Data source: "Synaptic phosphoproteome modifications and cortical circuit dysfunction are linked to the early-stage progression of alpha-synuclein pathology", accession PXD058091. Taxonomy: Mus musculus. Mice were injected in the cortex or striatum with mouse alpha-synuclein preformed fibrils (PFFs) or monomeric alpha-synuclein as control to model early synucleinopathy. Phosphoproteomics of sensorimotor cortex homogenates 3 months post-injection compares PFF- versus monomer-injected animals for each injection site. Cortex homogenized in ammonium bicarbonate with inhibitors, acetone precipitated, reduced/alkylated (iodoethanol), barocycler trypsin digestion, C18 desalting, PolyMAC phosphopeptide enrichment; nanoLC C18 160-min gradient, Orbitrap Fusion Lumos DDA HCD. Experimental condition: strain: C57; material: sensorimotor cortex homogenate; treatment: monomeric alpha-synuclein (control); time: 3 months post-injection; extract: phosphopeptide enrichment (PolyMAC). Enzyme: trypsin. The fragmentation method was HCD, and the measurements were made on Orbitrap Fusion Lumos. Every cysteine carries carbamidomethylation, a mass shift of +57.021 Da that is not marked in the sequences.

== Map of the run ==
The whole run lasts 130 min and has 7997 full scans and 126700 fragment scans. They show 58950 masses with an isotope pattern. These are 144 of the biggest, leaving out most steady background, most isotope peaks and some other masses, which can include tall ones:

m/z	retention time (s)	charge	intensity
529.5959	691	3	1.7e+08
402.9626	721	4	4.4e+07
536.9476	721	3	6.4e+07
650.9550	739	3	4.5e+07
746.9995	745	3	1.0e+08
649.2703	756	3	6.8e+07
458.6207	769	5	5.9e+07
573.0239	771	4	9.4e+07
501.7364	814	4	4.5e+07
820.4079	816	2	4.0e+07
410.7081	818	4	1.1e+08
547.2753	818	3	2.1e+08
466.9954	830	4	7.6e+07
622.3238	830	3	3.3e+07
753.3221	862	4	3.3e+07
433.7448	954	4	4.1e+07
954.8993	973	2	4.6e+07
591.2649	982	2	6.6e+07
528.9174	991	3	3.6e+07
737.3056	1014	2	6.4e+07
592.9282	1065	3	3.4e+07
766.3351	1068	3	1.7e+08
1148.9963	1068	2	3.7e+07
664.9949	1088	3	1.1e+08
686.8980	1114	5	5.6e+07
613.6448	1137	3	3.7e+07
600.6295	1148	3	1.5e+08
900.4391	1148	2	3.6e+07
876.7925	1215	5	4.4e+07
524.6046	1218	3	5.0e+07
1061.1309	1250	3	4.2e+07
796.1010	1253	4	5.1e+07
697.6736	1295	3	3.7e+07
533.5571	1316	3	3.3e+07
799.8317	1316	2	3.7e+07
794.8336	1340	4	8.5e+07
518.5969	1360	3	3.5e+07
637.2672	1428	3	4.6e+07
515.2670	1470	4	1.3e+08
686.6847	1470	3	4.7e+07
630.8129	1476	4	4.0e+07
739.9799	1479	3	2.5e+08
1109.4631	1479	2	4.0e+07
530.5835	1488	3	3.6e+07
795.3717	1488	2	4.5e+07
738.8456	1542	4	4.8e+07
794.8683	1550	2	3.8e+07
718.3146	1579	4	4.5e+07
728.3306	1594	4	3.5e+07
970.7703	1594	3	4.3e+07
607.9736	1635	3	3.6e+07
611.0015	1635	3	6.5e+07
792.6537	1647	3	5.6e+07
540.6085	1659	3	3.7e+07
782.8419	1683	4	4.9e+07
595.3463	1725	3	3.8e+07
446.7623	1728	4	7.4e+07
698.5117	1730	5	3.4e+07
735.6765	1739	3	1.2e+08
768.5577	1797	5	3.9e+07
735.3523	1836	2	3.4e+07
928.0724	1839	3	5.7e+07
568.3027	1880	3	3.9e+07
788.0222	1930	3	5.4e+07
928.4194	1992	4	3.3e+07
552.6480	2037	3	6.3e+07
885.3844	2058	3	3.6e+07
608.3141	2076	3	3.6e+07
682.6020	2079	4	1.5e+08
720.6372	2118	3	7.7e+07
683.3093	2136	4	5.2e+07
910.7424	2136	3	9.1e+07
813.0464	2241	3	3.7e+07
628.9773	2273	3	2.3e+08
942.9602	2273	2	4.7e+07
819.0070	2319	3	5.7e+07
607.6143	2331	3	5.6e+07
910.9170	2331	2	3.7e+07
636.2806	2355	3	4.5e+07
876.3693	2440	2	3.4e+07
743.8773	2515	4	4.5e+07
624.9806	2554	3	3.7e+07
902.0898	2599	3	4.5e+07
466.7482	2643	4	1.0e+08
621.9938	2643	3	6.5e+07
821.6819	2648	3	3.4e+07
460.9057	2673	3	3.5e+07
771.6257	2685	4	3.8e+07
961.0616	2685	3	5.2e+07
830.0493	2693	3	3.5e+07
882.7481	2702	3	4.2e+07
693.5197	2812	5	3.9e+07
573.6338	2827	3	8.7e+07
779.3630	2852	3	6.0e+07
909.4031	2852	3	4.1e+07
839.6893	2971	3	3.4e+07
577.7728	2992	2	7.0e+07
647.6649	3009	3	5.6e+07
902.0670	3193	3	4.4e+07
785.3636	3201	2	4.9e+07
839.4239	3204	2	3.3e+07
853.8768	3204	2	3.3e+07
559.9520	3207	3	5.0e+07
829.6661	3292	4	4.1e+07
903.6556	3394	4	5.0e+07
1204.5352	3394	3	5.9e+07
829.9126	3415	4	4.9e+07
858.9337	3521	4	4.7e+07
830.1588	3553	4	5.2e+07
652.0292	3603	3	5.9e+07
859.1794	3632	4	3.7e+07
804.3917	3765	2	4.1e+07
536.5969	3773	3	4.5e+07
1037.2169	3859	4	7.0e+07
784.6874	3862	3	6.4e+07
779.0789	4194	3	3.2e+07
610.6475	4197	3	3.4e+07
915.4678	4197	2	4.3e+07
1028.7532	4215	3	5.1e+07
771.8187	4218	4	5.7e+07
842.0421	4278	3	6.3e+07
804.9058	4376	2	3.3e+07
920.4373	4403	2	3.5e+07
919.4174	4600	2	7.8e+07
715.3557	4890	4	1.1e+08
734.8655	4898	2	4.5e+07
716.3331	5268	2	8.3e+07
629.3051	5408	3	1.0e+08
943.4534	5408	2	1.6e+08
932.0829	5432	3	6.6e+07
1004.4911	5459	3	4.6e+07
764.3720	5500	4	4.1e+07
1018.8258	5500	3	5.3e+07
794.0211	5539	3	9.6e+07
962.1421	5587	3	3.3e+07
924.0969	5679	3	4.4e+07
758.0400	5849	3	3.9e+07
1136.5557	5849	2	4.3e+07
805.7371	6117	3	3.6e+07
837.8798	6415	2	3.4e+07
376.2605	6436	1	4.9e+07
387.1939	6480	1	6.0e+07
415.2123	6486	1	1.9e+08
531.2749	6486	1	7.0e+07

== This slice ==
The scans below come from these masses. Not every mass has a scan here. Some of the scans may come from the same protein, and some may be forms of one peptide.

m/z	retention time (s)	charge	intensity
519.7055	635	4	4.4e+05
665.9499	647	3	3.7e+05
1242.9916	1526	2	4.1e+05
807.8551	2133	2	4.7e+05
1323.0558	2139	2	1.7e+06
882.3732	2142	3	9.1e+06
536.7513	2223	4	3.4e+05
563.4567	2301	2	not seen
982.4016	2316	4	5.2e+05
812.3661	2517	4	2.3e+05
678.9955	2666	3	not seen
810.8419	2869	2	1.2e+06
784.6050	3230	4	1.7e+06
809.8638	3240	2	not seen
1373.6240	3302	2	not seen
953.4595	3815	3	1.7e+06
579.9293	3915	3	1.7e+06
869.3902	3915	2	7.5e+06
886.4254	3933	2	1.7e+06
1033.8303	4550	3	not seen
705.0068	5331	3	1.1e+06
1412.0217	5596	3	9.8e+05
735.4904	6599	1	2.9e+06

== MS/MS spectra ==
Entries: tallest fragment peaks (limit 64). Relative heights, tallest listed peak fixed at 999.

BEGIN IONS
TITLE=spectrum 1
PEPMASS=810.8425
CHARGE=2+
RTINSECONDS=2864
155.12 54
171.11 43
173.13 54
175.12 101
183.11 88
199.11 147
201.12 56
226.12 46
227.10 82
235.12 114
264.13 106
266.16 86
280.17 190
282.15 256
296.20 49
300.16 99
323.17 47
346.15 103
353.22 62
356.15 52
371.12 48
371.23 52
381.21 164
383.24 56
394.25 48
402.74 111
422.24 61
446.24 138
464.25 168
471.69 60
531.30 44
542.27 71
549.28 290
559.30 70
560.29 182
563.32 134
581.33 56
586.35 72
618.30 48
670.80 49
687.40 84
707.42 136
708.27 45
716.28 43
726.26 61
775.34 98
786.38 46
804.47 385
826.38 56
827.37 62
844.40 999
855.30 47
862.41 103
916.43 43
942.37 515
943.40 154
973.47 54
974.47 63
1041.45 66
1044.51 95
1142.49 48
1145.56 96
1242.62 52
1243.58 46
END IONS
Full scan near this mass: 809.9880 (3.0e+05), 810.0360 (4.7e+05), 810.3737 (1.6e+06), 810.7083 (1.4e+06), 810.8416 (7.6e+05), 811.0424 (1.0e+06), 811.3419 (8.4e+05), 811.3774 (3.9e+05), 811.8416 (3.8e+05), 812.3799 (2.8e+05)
Sequences that fit:
- S[Phospho]LPTTVPES[Phospho]PNYR - confident
Assignments:
m/z 171.11: int PT-CO
m/z 173.13: int TV-CO
m/z 175.12: y1
m/z 183.11: b2-H3PO4
m/z 199.11: int PT
m/z 201.12: int TV
m/z 227.10: int PE
m/z 280.17: b3-H3PO4
m/z 282.15: int PTT-H2O
m/z 300.16: int PTT
m/z 381.21: b4-H3PO4
m/z 471.69: y7++
m/z 549.28: y4
m/z 581.33: b6-H3PO4
m/z 618.30: y5-H3PO4
m/z 670.80: y11++
m/z 716.28: y5
m/z 844.40: y7-H3PO4
m/z 942.37: y7
m/z 1041.45: y8
m/z 1044.51: y9-H3PO4
m/z 1142.49: y9
m/z 1145.56: y10-H3PO4
m/z 1242.62: y11-H3PO4

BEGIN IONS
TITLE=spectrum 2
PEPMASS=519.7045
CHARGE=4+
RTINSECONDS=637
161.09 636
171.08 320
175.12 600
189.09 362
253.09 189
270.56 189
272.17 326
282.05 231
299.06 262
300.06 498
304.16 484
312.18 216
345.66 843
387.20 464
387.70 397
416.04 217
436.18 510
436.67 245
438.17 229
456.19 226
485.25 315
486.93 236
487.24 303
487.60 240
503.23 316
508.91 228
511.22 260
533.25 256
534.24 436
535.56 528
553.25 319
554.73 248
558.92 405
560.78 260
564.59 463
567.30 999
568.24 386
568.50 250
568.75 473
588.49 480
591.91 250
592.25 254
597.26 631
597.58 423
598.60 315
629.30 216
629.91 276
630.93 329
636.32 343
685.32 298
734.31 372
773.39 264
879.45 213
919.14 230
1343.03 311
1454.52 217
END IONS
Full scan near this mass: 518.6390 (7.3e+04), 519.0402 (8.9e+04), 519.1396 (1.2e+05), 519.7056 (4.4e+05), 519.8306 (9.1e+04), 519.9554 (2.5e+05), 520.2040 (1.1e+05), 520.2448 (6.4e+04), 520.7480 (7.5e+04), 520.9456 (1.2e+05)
Sequences that fit:
- STANHDSES[Phospho]PVHS[Phospho]PSAHR - fairly confident
Assignments:
m/z 161.09: a2
m/z 171.08: b2-H2O
m/z 175.12: y1
m/z 189.09: b2
m/z 312.18: y2
m/z 387.20: y7-H3PO4++
m/z 436.18: y7++
m/z 438.17: int ANHD
m/z 485.25: y9-H3PO4++
m/z 511.22: b5
m/z 534.24: y9++
m/z 567.30: y5
m/z 568.75: y10-H3PO4++
m/z 629.91: y16+++
m/z 636.32: y6-H3PO4
m/z 734.31: y6
m/z 773.39: y7-H3PO4

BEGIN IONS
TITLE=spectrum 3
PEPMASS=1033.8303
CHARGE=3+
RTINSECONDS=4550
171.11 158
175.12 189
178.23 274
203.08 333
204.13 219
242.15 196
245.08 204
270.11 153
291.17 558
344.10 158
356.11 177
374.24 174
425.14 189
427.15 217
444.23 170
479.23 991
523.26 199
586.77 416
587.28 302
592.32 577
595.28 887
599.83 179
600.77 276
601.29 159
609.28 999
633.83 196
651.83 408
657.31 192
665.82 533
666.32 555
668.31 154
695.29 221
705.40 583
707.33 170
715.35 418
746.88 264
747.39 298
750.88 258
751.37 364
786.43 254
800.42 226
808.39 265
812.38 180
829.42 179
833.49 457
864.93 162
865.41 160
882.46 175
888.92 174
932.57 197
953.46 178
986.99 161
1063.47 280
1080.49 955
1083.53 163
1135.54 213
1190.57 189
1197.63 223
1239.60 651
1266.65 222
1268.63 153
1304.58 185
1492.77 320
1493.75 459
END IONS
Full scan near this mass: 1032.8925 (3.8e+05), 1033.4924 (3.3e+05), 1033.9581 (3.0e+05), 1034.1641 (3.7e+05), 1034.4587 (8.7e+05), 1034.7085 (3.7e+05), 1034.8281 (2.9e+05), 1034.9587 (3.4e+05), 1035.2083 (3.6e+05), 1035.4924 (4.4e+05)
Sequences that fit:
- MAIQVDKFNFESVPES[Phospho]PGEKGHFANLK - fairly confident
Assignments:
m/z 203.08: b2
m/z 374.24: y3
m/z 444.23: b4
m/z 633.83: y12-H3PO4++
m/z 746.88: y14-H3PO4++
m/z 888.92: y16++
m/z 1197.63: y11
m/z 1266.65: y12-H3PO4
m/z 1492.77: y14-H3PO4

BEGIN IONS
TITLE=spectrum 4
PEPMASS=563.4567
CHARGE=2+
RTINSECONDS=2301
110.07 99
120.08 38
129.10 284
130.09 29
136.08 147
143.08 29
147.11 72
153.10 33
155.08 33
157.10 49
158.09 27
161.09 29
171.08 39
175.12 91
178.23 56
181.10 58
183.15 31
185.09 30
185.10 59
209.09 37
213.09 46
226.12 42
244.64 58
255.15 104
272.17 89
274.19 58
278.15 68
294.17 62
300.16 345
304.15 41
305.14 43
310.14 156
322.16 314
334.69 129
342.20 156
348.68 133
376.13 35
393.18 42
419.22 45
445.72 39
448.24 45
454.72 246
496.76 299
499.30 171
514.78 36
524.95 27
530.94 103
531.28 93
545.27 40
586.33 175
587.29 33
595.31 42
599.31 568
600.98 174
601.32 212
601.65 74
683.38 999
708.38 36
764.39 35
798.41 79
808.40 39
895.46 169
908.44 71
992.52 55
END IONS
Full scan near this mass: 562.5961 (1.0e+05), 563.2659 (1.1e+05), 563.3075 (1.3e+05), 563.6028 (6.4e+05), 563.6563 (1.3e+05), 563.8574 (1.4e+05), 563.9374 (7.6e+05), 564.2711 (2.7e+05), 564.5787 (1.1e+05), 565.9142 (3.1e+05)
Sequences that fit: no reliable match

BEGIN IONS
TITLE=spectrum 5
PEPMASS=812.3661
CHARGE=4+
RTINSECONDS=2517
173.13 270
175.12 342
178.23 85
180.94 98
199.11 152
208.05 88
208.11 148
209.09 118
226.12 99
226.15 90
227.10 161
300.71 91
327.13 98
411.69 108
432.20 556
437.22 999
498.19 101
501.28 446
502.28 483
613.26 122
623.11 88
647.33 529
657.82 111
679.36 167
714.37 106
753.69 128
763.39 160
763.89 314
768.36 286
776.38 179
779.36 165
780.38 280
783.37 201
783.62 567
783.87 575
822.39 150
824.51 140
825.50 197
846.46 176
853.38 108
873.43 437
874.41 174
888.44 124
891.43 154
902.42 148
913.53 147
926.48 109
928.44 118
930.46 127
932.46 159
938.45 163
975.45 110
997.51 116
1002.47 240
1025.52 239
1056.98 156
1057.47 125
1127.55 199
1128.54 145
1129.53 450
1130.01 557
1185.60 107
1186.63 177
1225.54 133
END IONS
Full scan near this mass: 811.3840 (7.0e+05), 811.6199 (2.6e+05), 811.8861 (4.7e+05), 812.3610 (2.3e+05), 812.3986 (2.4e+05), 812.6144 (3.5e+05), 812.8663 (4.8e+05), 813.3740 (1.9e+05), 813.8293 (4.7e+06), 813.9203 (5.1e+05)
Sequences that fit:
- QPSDSSIDKYVTRDEVAEAS[Phospho]DPESKPCR - doubtful
- QPSDSS[Phospho]IDKYVTRDEVAEASDPESKPCR - doubtful
- QPSDSSIDKY[Phospho]VTRDEVAEASDPESKPCR - doubtful
- QPS[Phospho]DSSIDKYVTRDEVAEASDPESKPCR - doubtful
Localization is not certain.
Assignments (top candidate):
m/z 175.12: y1
m/z 208.11: b2-H2O
m/z 209.09: b2-NH3
m/z 226.12: b2
m/z 432.20: y3
m/z 437.22: y7++
m/z 498.19: b5-NH3
m/z 647.33: y5
m/z 776.38: y6
m/z 873.43: y7
m/z 902.42: b16-NH3++
m/z 1002.47: b18-NH3++
m/z 1057.47: y9-H3PO4
m/z 1130.01: b20++

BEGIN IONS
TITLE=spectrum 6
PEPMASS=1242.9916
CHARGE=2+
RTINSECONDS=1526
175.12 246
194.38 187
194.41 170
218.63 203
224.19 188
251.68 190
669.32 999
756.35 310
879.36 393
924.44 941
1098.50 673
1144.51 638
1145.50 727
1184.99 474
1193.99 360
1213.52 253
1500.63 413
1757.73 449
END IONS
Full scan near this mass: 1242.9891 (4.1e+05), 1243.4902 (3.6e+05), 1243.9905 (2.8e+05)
Sequences that fit:
- VSTGDTS[Phospho]PCGTEDSSPASPMHER - leaning
- VS[Phospho]TGDTSPCGTEDSSPASPMHER - doubtful
- VST[Phospho]GDTSPCGTEDSSPASPMHER - doubtful
Localization is not certain.
Assignments (top candidate):
m/z 175.12: y1
m/z 669.32: y5
m/z 756.35: y6
m/z 879.36: y16++
m/z 924.44: y8
m/z 1098.50: y10
m/z 1193.99: parent-H3PO4++
m/z 1213.52: y11
m/z 1500.63: y14
m/z 1757.73: y16

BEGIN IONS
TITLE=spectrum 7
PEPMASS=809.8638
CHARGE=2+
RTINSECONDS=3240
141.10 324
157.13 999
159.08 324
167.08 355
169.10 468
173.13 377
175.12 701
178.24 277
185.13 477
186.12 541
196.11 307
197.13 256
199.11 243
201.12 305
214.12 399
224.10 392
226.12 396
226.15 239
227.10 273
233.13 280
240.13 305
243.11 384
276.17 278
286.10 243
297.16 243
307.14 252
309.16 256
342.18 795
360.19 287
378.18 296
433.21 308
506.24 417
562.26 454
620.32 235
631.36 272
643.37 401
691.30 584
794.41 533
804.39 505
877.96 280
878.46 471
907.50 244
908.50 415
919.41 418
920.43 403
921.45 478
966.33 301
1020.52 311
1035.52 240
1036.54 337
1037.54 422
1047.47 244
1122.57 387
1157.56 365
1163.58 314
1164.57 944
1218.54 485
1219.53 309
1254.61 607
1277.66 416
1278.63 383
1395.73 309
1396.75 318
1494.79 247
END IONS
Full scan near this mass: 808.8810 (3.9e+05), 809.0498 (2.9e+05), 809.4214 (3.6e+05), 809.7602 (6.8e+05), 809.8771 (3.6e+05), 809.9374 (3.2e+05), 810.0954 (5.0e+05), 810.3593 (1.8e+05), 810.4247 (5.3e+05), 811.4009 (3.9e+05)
Sequences that fit: no confident match

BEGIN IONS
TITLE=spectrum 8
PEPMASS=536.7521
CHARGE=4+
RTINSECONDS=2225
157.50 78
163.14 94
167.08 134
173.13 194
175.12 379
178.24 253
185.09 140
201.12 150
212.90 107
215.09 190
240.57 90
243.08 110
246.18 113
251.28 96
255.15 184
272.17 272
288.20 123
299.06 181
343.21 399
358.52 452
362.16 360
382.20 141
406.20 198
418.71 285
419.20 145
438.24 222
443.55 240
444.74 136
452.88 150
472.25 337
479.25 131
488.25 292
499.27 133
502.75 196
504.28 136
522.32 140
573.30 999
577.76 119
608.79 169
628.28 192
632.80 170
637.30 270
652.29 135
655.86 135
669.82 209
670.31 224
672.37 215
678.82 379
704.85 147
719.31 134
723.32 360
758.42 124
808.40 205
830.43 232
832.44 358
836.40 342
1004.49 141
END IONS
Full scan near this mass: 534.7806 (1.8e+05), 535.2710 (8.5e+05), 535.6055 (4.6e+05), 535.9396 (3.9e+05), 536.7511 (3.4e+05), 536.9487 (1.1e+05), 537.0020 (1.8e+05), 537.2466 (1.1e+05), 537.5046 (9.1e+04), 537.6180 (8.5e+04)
Sequences that fit:
- HRDGGEALVS[Phospho]PDGTVTEAPR - confident
Assignments:
m/z 173.13: int TV-CO
m/z 175.12: y1
m/z 201.12: int TV
m/z 255.15: y2-NH3
m/z 272.17: y2
m/z 343.21: y3
m/z 362.16: b7++
m/z 418.71: b8++
m/z 472.25: y4
m/z 502.75: b10-H3PO4++
m/z 573.30: y5
m/z 608.79: b12-H3PO4++
m/z 637.30: b13-H3PO4++
m/z 652.29: b6
m/z 672.37: y6
m/z 723.32: b7
m/z 808.40: a8
m/z 830.43: y8
m/z 836.40: b8
m/z 1004.49: b10-H3PO4

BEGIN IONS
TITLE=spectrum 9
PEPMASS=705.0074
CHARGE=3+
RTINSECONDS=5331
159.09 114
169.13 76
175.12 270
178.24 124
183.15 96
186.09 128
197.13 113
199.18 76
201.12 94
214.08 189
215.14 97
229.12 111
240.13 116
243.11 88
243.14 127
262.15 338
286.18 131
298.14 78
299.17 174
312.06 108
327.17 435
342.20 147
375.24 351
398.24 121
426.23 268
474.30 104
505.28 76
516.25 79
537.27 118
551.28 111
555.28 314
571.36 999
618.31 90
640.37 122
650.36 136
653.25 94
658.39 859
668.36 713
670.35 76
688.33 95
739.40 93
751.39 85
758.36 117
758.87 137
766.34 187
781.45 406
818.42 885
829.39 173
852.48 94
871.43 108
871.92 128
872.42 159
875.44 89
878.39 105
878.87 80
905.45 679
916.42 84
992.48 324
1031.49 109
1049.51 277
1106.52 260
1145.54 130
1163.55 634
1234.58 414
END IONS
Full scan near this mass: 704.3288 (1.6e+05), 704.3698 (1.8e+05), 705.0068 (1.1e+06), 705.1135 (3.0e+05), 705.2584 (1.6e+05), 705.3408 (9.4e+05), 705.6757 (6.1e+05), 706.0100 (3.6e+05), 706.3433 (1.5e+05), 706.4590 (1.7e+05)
Sequences that fit:
- SGS[Phospho]IVELLAGGGSSCSPVLSR - leaning
- S[Phospho]GSIVELLAGGGSSCSPVLSR - doubtful
Localization is not certain.
Assignments (top candidate):
m/z 169.13: int PV-CO
m/z 175.12: y1
m/z 186.09: int AGG
m/z 197.13: int PV
m/z 201.12: int LS
m/z 214.08: b3-H3PO4
m/z 215.14: int EL-CO
m/z 229.12: int VE
m/z 243.11: int AGGG
m/z 243.14: int EL
m/z 262.15: y2
m/z 286.18: y5++
m/z 299.17: int LAGG
m/z 312.06: b3
m/z 327.17: b4-H3PO4
m/z 342.20: int IVE
m/z 375.24: y3
m/z 426.23: b5-H3PO4
m/z 474.30: y4
m/z 516.25: y10-H2O++
m/z 555.28: b6-H3PO4
m/z 571.36: y5
m/z 640.37: y6-H2O
m/z 653.25: b6
m/z 658.39: y6
m/z 668.36: b7-H3PO4
m/z 766.34: b7
m/z 781.45: b8-H3PO4
m/z 818.42: y7
m/z 852.48: b9-H3PO4
m/z 905.45: y8
m/z 992.48: y9
m/z 1031.49: y10-H2O
m/z 1049.51: y10
m/z 1106.52: y11
m/z 1145.54: y12-H2O
m/z 1163.55: y12
m/z 1234.58: y13

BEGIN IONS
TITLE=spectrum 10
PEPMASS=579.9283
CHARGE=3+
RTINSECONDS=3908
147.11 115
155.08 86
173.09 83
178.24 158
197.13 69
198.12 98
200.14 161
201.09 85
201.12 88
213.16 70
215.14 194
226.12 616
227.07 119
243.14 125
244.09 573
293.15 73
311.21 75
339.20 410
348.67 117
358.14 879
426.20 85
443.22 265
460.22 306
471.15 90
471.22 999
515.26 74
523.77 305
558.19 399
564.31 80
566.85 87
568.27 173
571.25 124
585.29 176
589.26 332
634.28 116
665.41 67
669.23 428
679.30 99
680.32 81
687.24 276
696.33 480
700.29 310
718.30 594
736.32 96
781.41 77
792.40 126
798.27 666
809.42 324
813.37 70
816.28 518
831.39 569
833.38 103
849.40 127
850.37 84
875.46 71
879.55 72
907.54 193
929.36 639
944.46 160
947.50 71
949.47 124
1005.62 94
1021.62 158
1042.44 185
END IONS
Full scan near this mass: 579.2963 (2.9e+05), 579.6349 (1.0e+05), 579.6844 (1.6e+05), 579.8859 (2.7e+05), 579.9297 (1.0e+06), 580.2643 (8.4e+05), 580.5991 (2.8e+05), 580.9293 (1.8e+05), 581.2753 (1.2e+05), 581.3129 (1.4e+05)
Sequences that fit:
- DQNLPQILEESRS[Phospho]E - fairly confident
- DQNLPQILEES[Phospho]RSE - doubtful
Localization is not certain.
Assignments (top candidate):
m/z 198.12: int PQ-CO
m/z 215.14: int LE-CO
m/z 226.12: int PQ
m/z 227.07: b2-NH3
m/z 243.14: int LE
m/z 244.09: b2
m/z 339.20: int LPQ
m/z 358.14: b3
m/z 443.22: a4
m/z 460.22: y4-H3PO4
m/z 471.22: b4
m/z 558.19: y4
m/z 568.27: b5
m/z 585.29: y10-H3PO4++
m/z 589.26: y5-H3PO4
m/z 634.28: y10++
m/z 669.23: y5-H2O
m/z 679.30: b6-NH3
m/z 687.24: y5
m/z 696.33: b6
m/z 718.30: y6-H3PO4
m/z 792.40: b7-NH3
m/z 798.27: y6-H2O
m/z 809.42: b7
m/z 816.28: y6
m/z 831.39: y7-H3PO4
m/z 929.36: y7
m/z 944.46: y8-H3PO4
m/z 1042.44: y8

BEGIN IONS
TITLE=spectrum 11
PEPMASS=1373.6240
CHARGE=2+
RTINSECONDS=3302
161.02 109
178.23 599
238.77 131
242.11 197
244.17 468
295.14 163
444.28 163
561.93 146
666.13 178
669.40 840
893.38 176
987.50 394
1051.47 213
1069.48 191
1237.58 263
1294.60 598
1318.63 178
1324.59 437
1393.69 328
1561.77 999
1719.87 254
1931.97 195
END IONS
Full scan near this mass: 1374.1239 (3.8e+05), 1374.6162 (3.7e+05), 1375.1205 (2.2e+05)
Sequences that fit:
- TASISSS[Phospho]PSEGTPAVGSYGCTPQSLPK - tentative
- TAS[Phospho]ISSSPSEGTPAVGSYGCTPQSLPK - doubtful
- TASISS[Phospho]SPSEGTPAVGSYGCTPQSLPK - doubtful
- TASIS[Phospho]SSPSEGTPAVGSYGCTPQSLPK - doubtful
Localization is not certain.
Assignments (top candidate):
m/z 242.11: b3-H2O
m/z 244.17: y2
m/z 444.28: y4
m/z 669.40: y6
m/z 987.50: y9
m/z 1237.58: y11
m/z 1294.60: y12
m/z 1393.69: y13
m/z 1561.77: y15
m/z 1719.87: y17

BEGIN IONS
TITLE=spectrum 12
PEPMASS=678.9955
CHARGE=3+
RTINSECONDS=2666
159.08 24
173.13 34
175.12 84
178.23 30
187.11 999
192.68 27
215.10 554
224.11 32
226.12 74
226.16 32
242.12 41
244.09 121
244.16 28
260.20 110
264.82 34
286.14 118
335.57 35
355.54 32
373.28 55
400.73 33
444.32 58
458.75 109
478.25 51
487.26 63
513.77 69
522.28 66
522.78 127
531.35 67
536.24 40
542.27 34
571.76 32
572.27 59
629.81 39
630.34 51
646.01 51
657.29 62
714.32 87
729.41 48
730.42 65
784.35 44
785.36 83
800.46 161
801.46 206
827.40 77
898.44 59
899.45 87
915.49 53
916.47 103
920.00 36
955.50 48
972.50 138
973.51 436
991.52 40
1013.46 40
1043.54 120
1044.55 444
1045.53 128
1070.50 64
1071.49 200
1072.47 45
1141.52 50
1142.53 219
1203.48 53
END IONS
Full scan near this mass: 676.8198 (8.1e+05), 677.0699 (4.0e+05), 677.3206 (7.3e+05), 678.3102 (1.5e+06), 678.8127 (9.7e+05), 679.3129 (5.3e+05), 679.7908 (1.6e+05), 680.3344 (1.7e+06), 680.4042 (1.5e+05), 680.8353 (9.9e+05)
Sequences that fit: unassigned

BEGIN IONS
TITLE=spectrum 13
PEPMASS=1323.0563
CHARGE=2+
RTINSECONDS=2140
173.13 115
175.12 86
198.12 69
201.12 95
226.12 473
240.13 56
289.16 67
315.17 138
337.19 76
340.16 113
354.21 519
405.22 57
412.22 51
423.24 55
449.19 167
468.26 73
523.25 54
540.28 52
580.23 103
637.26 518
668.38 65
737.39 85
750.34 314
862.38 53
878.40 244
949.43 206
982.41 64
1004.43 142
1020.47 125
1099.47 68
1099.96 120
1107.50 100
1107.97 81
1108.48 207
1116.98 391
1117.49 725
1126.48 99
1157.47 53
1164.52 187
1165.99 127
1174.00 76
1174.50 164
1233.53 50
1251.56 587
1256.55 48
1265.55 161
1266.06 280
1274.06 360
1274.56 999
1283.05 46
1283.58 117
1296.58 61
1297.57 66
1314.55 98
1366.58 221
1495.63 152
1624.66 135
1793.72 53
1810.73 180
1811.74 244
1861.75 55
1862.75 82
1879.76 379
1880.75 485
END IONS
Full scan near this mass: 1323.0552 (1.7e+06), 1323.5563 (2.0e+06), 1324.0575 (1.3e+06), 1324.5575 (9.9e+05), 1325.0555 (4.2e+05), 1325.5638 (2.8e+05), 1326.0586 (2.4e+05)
Sequences that fit:
- SLNPQKS[Phospho]GEEEDSGSAAQLGMCNR - confident
Assignments:
m/z 173.13: a2
m/z 175.12: y1
m/z 198.12: int PQ-CO
m/z 201.12: b2
m/z 226.12: int PQ
m/z 289.16: y2
m/z 315.17: b3
m/z 340.16: int NPQ
m/z 354.21: int PQK
m/z 412.22: b4
m/z 449.19: y3
m/z 468.26: int NPQK
m/z 523.25: b5-NH3
m/z 540.28: b5
m/z 580.23: y4
m/z 637.26: y5
m/z 668.38: b6
m/z 737.39: b7-H3PO4
m/z 750.34: y6
m/z 878.40: y7
m/z 949.43: y8
m/z 1020.47: y9
m/z 1107.50: y10
m/z 1116.98: y21-H3PO4++
m/z 1117.49: y21-H3PO4++ isotope
m/z 1157.47: y21-NH3++
m/z 1164.52: y11
m/z 1174.00: y22-H3PO4++
m/z 1174.50: y22-H3PO4++ isotope
m/z 1251.56: y12
m/z 1274.06: parent-H3PO4++
m/z 1274.56: parent-H3PO4++ isotope
m/z 1296.58: b12-H3PO4
m/z 1314.55: parent-NH3++
m/z 1366.58: y13
m/z 1495.63: y14
m/z 1624.66: y15
m/z 1793.72: y17-NH3
m/z 1810.73: y17
m/z 1811.74: y17 isotope
m/z 1879.76: y18-H3PO4
m/z 1880.75: y18-H3PO4 isotope

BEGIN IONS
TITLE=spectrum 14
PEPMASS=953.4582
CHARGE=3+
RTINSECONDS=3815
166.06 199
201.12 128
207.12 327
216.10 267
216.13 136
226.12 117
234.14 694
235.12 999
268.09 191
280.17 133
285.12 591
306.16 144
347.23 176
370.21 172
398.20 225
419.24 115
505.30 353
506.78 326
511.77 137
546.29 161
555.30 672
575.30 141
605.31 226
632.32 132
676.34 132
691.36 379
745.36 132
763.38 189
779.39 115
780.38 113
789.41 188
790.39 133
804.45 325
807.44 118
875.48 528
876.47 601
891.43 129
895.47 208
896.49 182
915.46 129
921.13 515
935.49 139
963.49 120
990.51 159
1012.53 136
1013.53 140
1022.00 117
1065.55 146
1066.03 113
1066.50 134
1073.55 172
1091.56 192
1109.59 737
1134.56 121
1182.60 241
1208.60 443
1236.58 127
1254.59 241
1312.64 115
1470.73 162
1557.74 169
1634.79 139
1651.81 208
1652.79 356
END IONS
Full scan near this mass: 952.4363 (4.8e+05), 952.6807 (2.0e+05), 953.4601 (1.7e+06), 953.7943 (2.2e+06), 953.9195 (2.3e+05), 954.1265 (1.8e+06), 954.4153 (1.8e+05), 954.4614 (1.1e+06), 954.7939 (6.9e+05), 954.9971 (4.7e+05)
Sequences that fit:
- SQS[Phospho]LPHSATVTLSGTSDPHALADSALSK - leaning
- S[Phospho]QSLPHSATVTLSGTSDPHALADSALSK - doubtful
- SQSLPHS[Phospho]ATVTLSGTSDPHALADSALSK - doubtful
Localization is not certain.
Assignments (top candidate):
m/z 201.12: y4-NH3++
m/z 207.12: int PH-CO
m/z 216.10: b2
m/z 216.13: y2-H2O
m/z 234.14: y2
m/z 235.12: int PH
m/z 285.12: b3-H3PO4
m/z 306.16: int PHA
m/z 347.23: y3
m/z 398.20: b4-H3PO4
m/z 419.24: int PHAL
m/z 505.30: y5
m/z 506.78: y10++
m/z 546.29: y11-H2O++
m/z 555.30: y11++
m/z 605.31: int PHALAD
m/z 632.32: b6-H3PO4
m/z 691.36: y7
m/z 790.39: b8-H3PO4
m/z 804.45: y8
m/z 875.48: y9
m/z 891.43: b9-H3PO4
m/z 935.49: y19++
m/z 990.51: b10-H3PO4
m/z 1012.53: y10
m/z 1013.53: y10 isotope
m/z 1091.56: b11-H3PO4
m/z 1109.59: y11

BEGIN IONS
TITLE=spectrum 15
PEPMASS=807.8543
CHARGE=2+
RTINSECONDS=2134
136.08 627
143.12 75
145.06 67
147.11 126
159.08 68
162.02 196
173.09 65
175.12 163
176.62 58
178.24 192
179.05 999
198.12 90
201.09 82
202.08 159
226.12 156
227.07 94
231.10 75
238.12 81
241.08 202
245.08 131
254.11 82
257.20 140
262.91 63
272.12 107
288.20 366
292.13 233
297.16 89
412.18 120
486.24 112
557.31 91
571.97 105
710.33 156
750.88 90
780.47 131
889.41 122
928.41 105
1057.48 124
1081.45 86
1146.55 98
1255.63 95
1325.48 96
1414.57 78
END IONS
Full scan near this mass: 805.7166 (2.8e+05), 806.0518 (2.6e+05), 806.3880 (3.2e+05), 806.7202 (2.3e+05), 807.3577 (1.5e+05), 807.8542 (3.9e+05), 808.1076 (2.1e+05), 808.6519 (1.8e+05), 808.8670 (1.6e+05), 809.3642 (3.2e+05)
Sequences that fit: no reliable match

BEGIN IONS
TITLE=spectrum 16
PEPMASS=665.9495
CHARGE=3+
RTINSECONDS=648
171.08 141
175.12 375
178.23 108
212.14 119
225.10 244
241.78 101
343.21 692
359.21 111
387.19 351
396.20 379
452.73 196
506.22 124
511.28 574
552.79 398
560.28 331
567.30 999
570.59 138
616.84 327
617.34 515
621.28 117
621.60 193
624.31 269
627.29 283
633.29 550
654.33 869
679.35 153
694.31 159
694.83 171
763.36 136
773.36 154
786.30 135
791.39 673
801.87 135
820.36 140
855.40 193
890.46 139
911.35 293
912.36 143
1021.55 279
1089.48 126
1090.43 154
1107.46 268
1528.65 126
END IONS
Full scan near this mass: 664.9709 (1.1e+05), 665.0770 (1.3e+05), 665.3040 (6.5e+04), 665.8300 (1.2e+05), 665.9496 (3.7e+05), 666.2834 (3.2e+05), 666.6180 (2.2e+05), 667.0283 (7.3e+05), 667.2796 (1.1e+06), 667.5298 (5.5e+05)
Compared with scan 2, this peptide measures about 79.96 Da lighter. The peaks in common include scan 2's y1 and y5. Shifted by that mass, divided by the ion's charge: scan 2's y6 to 654.33, y7++ to 396.20.
Sequences that fit:
- STANHDSES[Phospho]PVHSPSAHR - leaning
- STANHDS[Phospho]ESPVHSPSAHR - doubtful
Localization is not certain.
Assignments (top candidate):
m/z 171.08: b2-H2O
m/z 175.12: y1
m/z 225.10: int HS
m/z 387.19: y7-H2O++
m/z 396.20: y7++
m/z 567.30: y5
m/z 633.29: parent-H3PO4+++
m/z 654.33: y6
m/z 694.31: y13-H3PO4++
m/z 791.39: y7
m/z 855.40: y16-H3PO4++
m/z 890.46: y8
m/z 911.35: b17++
m/z 1107.46: b11-H3PO4

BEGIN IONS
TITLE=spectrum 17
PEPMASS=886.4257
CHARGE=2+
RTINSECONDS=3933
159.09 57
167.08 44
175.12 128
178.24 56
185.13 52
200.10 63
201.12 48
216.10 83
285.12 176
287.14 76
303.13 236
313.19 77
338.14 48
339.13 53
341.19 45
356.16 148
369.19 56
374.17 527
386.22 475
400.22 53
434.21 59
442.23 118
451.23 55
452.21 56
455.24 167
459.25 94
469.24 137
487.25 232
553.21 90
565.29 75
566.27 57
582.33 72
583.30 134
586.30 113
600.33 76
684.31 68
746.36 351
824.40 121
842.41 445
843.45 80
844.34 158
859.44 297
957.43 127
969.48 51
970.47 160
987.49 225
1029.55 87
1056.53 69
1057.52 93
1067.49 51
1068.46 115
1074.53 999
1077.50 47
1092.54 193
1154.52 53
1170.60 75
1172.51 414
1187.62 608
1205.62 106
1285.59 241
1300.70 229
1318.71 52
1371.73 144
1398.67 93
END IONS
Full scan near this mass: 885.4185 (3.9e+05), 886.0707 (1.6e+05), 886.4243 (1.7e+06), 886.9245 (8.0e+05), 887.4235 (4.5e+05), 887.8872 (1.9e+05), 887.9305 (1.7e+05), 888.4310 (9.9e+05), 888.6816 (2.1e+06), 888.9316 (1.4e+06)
Sequences that fit:
- SSQALLSQLYQS[Phospho]PNR - confident
Assignments:
m/z 175.12: y1
m/z 185.13: int AL
m/z 200.10: int QA
m/z 201.12: int LS
m/z 216.10: int SQ
m/z 285.12: b3-H2O
m/z 287.14: int SQA
m/z 303.13: b3
m/z 313.19: int QAL
m/z 356.16: b4-H2O
m/z 369.19: y3-NH3
m/z 374.17: b4
m/z 386.22: y3
m/z 400.22: int SQAL
m/z 455.24: y4-H3PO4
m/z 459.25: a5
m/z 469.24: b5-H2O
m/z 487.25: b5
m/z 553.21: y4
m/z 582.33: b6-H2O
m/z 600.33: b6
m/z 746.36: y6-H3PO4
m/z 844.34: y6
m/z 859.44: y7-H3PO4
m/z 957.43: y7
m/z 987.49: y8-H3PO4
m/z 1068.46: y8-NH3
m/z 1172.51: y9
m/z 1187.62: y10-H3PO4
m/z 1285.59: y10
m/z 1300.70: y11-H3PO4
m/z 1371.73: y12-H3PO4
m/z 1398.67: y11

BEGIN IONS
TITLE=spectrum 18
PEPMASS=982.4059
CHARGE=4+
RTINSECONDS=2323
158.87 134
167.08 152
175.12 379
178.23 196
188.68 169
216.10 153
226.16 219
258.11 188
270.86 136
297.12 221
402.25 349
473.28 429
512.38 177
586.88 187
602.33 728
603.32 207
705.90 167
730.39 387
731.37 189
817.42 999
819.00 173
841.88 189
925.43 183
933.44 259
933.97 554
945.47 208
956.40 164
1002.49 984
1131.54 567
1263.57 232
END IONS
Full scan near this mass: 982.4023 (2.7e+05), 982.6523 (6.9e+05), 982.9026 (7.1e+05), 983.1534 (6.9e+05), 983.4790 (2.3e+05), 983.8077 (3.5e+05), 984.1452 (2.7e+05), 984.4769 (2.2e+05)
Sequences that fit:
- KPES[Phospho]SKDSSEDES[Phospho]GPEEKQTAEEMEGQSQEAGGLR - doubtful
- KPESS[Phospho]KDSSEDES[Phospho]GPEEKQTAEEMEGQSQEAGGLR - doubtful
- KPES[Phospho]SKDSS[Phospho]EDESGPEEKQTAEEMEGQSQEAGGLR - doubtful
- KPESSKDS[Phospho]SEDES[Phospho]GPEEKQTAEEMEGQSQEAGGLR - doubtful
Localization is not certain.
Assignments (top candidate):
m/z 175.12: y1
m/z 216.10: int QS
m/z 226.16: b2
m/z 258.11: int QE
m/z 402.25: y4
m/z 473.28: y5
m/z 602.33: y6
m/z 730.39: y7
m/z 817.42: y8
m/z 945.47: y9
m/z 1002.49: y10
m/z 1131.54: y11

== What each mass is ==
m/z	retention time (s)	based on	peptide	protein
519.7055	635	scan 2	STANHDSES[Phospho]PVHS[Phospho]PSAHR	Lyst
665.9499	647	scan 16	STANHDSES[Phospho]PVHSPSAHR (site uncertain)	Lyst
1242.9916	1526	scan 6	VSTGDTS[Phospho]PCGTEDSSPASPMHER (site uncertain)	Uncharacterized protein KIAA0930 homolog (Q3UE31)
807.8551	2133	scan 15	unknown	-
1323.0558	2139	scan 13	SLNPQKS[Phospho]GEEEDSGSAAQLGMCNR	Htt
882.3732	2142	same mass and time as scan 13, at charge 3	SLNPQKS[Phospho]GEEEDSGSAAQLGMCNR	Htt
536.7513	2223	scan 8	HRDGGEALVS[Phospho]PDGTVTEAPR	Ahcyl2
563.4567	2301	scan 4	unknown	-
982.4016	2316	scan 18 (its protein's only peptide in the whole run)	KPES[Phospho]SKDSSEDES[Phospho]GPEEKQTAEEMEGQSQEAGGLR (only a guess)	Macrod2, if the peptide is right (rests on one peptide)
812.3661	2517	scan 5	QPSDSSIDKYVTRDEVAEAS[Phospho]DPESKPCR (only a guess)	Htt, if the peptide is right
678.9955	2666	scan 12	unknown	-
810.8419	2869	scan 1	S[Phospho]LPTTVPES[Phospho]PNYR	Larp1
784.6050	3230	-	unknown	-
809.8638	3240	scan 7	unknown	-
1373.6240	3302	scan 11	TASISSS[Phospho]PSEGTPAVGSYGCTPQSLPK (only a guess)	Larp1, if the peptide is right
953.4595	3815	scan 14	SQS[Phospho]LPHSATVTLSGTSDPHALADSALSK (site uncertain)	Tbc1d22a
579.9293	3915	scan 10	DQNLPQILEESRS[Phospho]E (site uncertain)	Cntnap1
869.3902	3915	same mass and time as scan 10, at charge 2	DQNLPQILEESRS[Phospho]E (site uncertain)	Cntnap1
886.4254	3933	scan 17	SSQALLSQLYQS[Phospho]PNR	Elavl4
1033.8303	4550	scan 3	MAIQVDKFNFESVPES[Phospho]PGEKGHFANLK	Trappc9
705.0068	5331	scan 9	SGS[Phospho]IVELLAGGGSSCSPVLSR (site uncertain)	Htt
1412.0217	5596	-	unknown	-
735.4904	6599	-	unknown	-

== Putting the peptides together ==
- Scans 9 and 13: 2 peptides of Huntingtin (Htt, P42859). These scans cover residues 396-416 and 1847-1870 of its 3119 residues. Scan 5 may belong here too.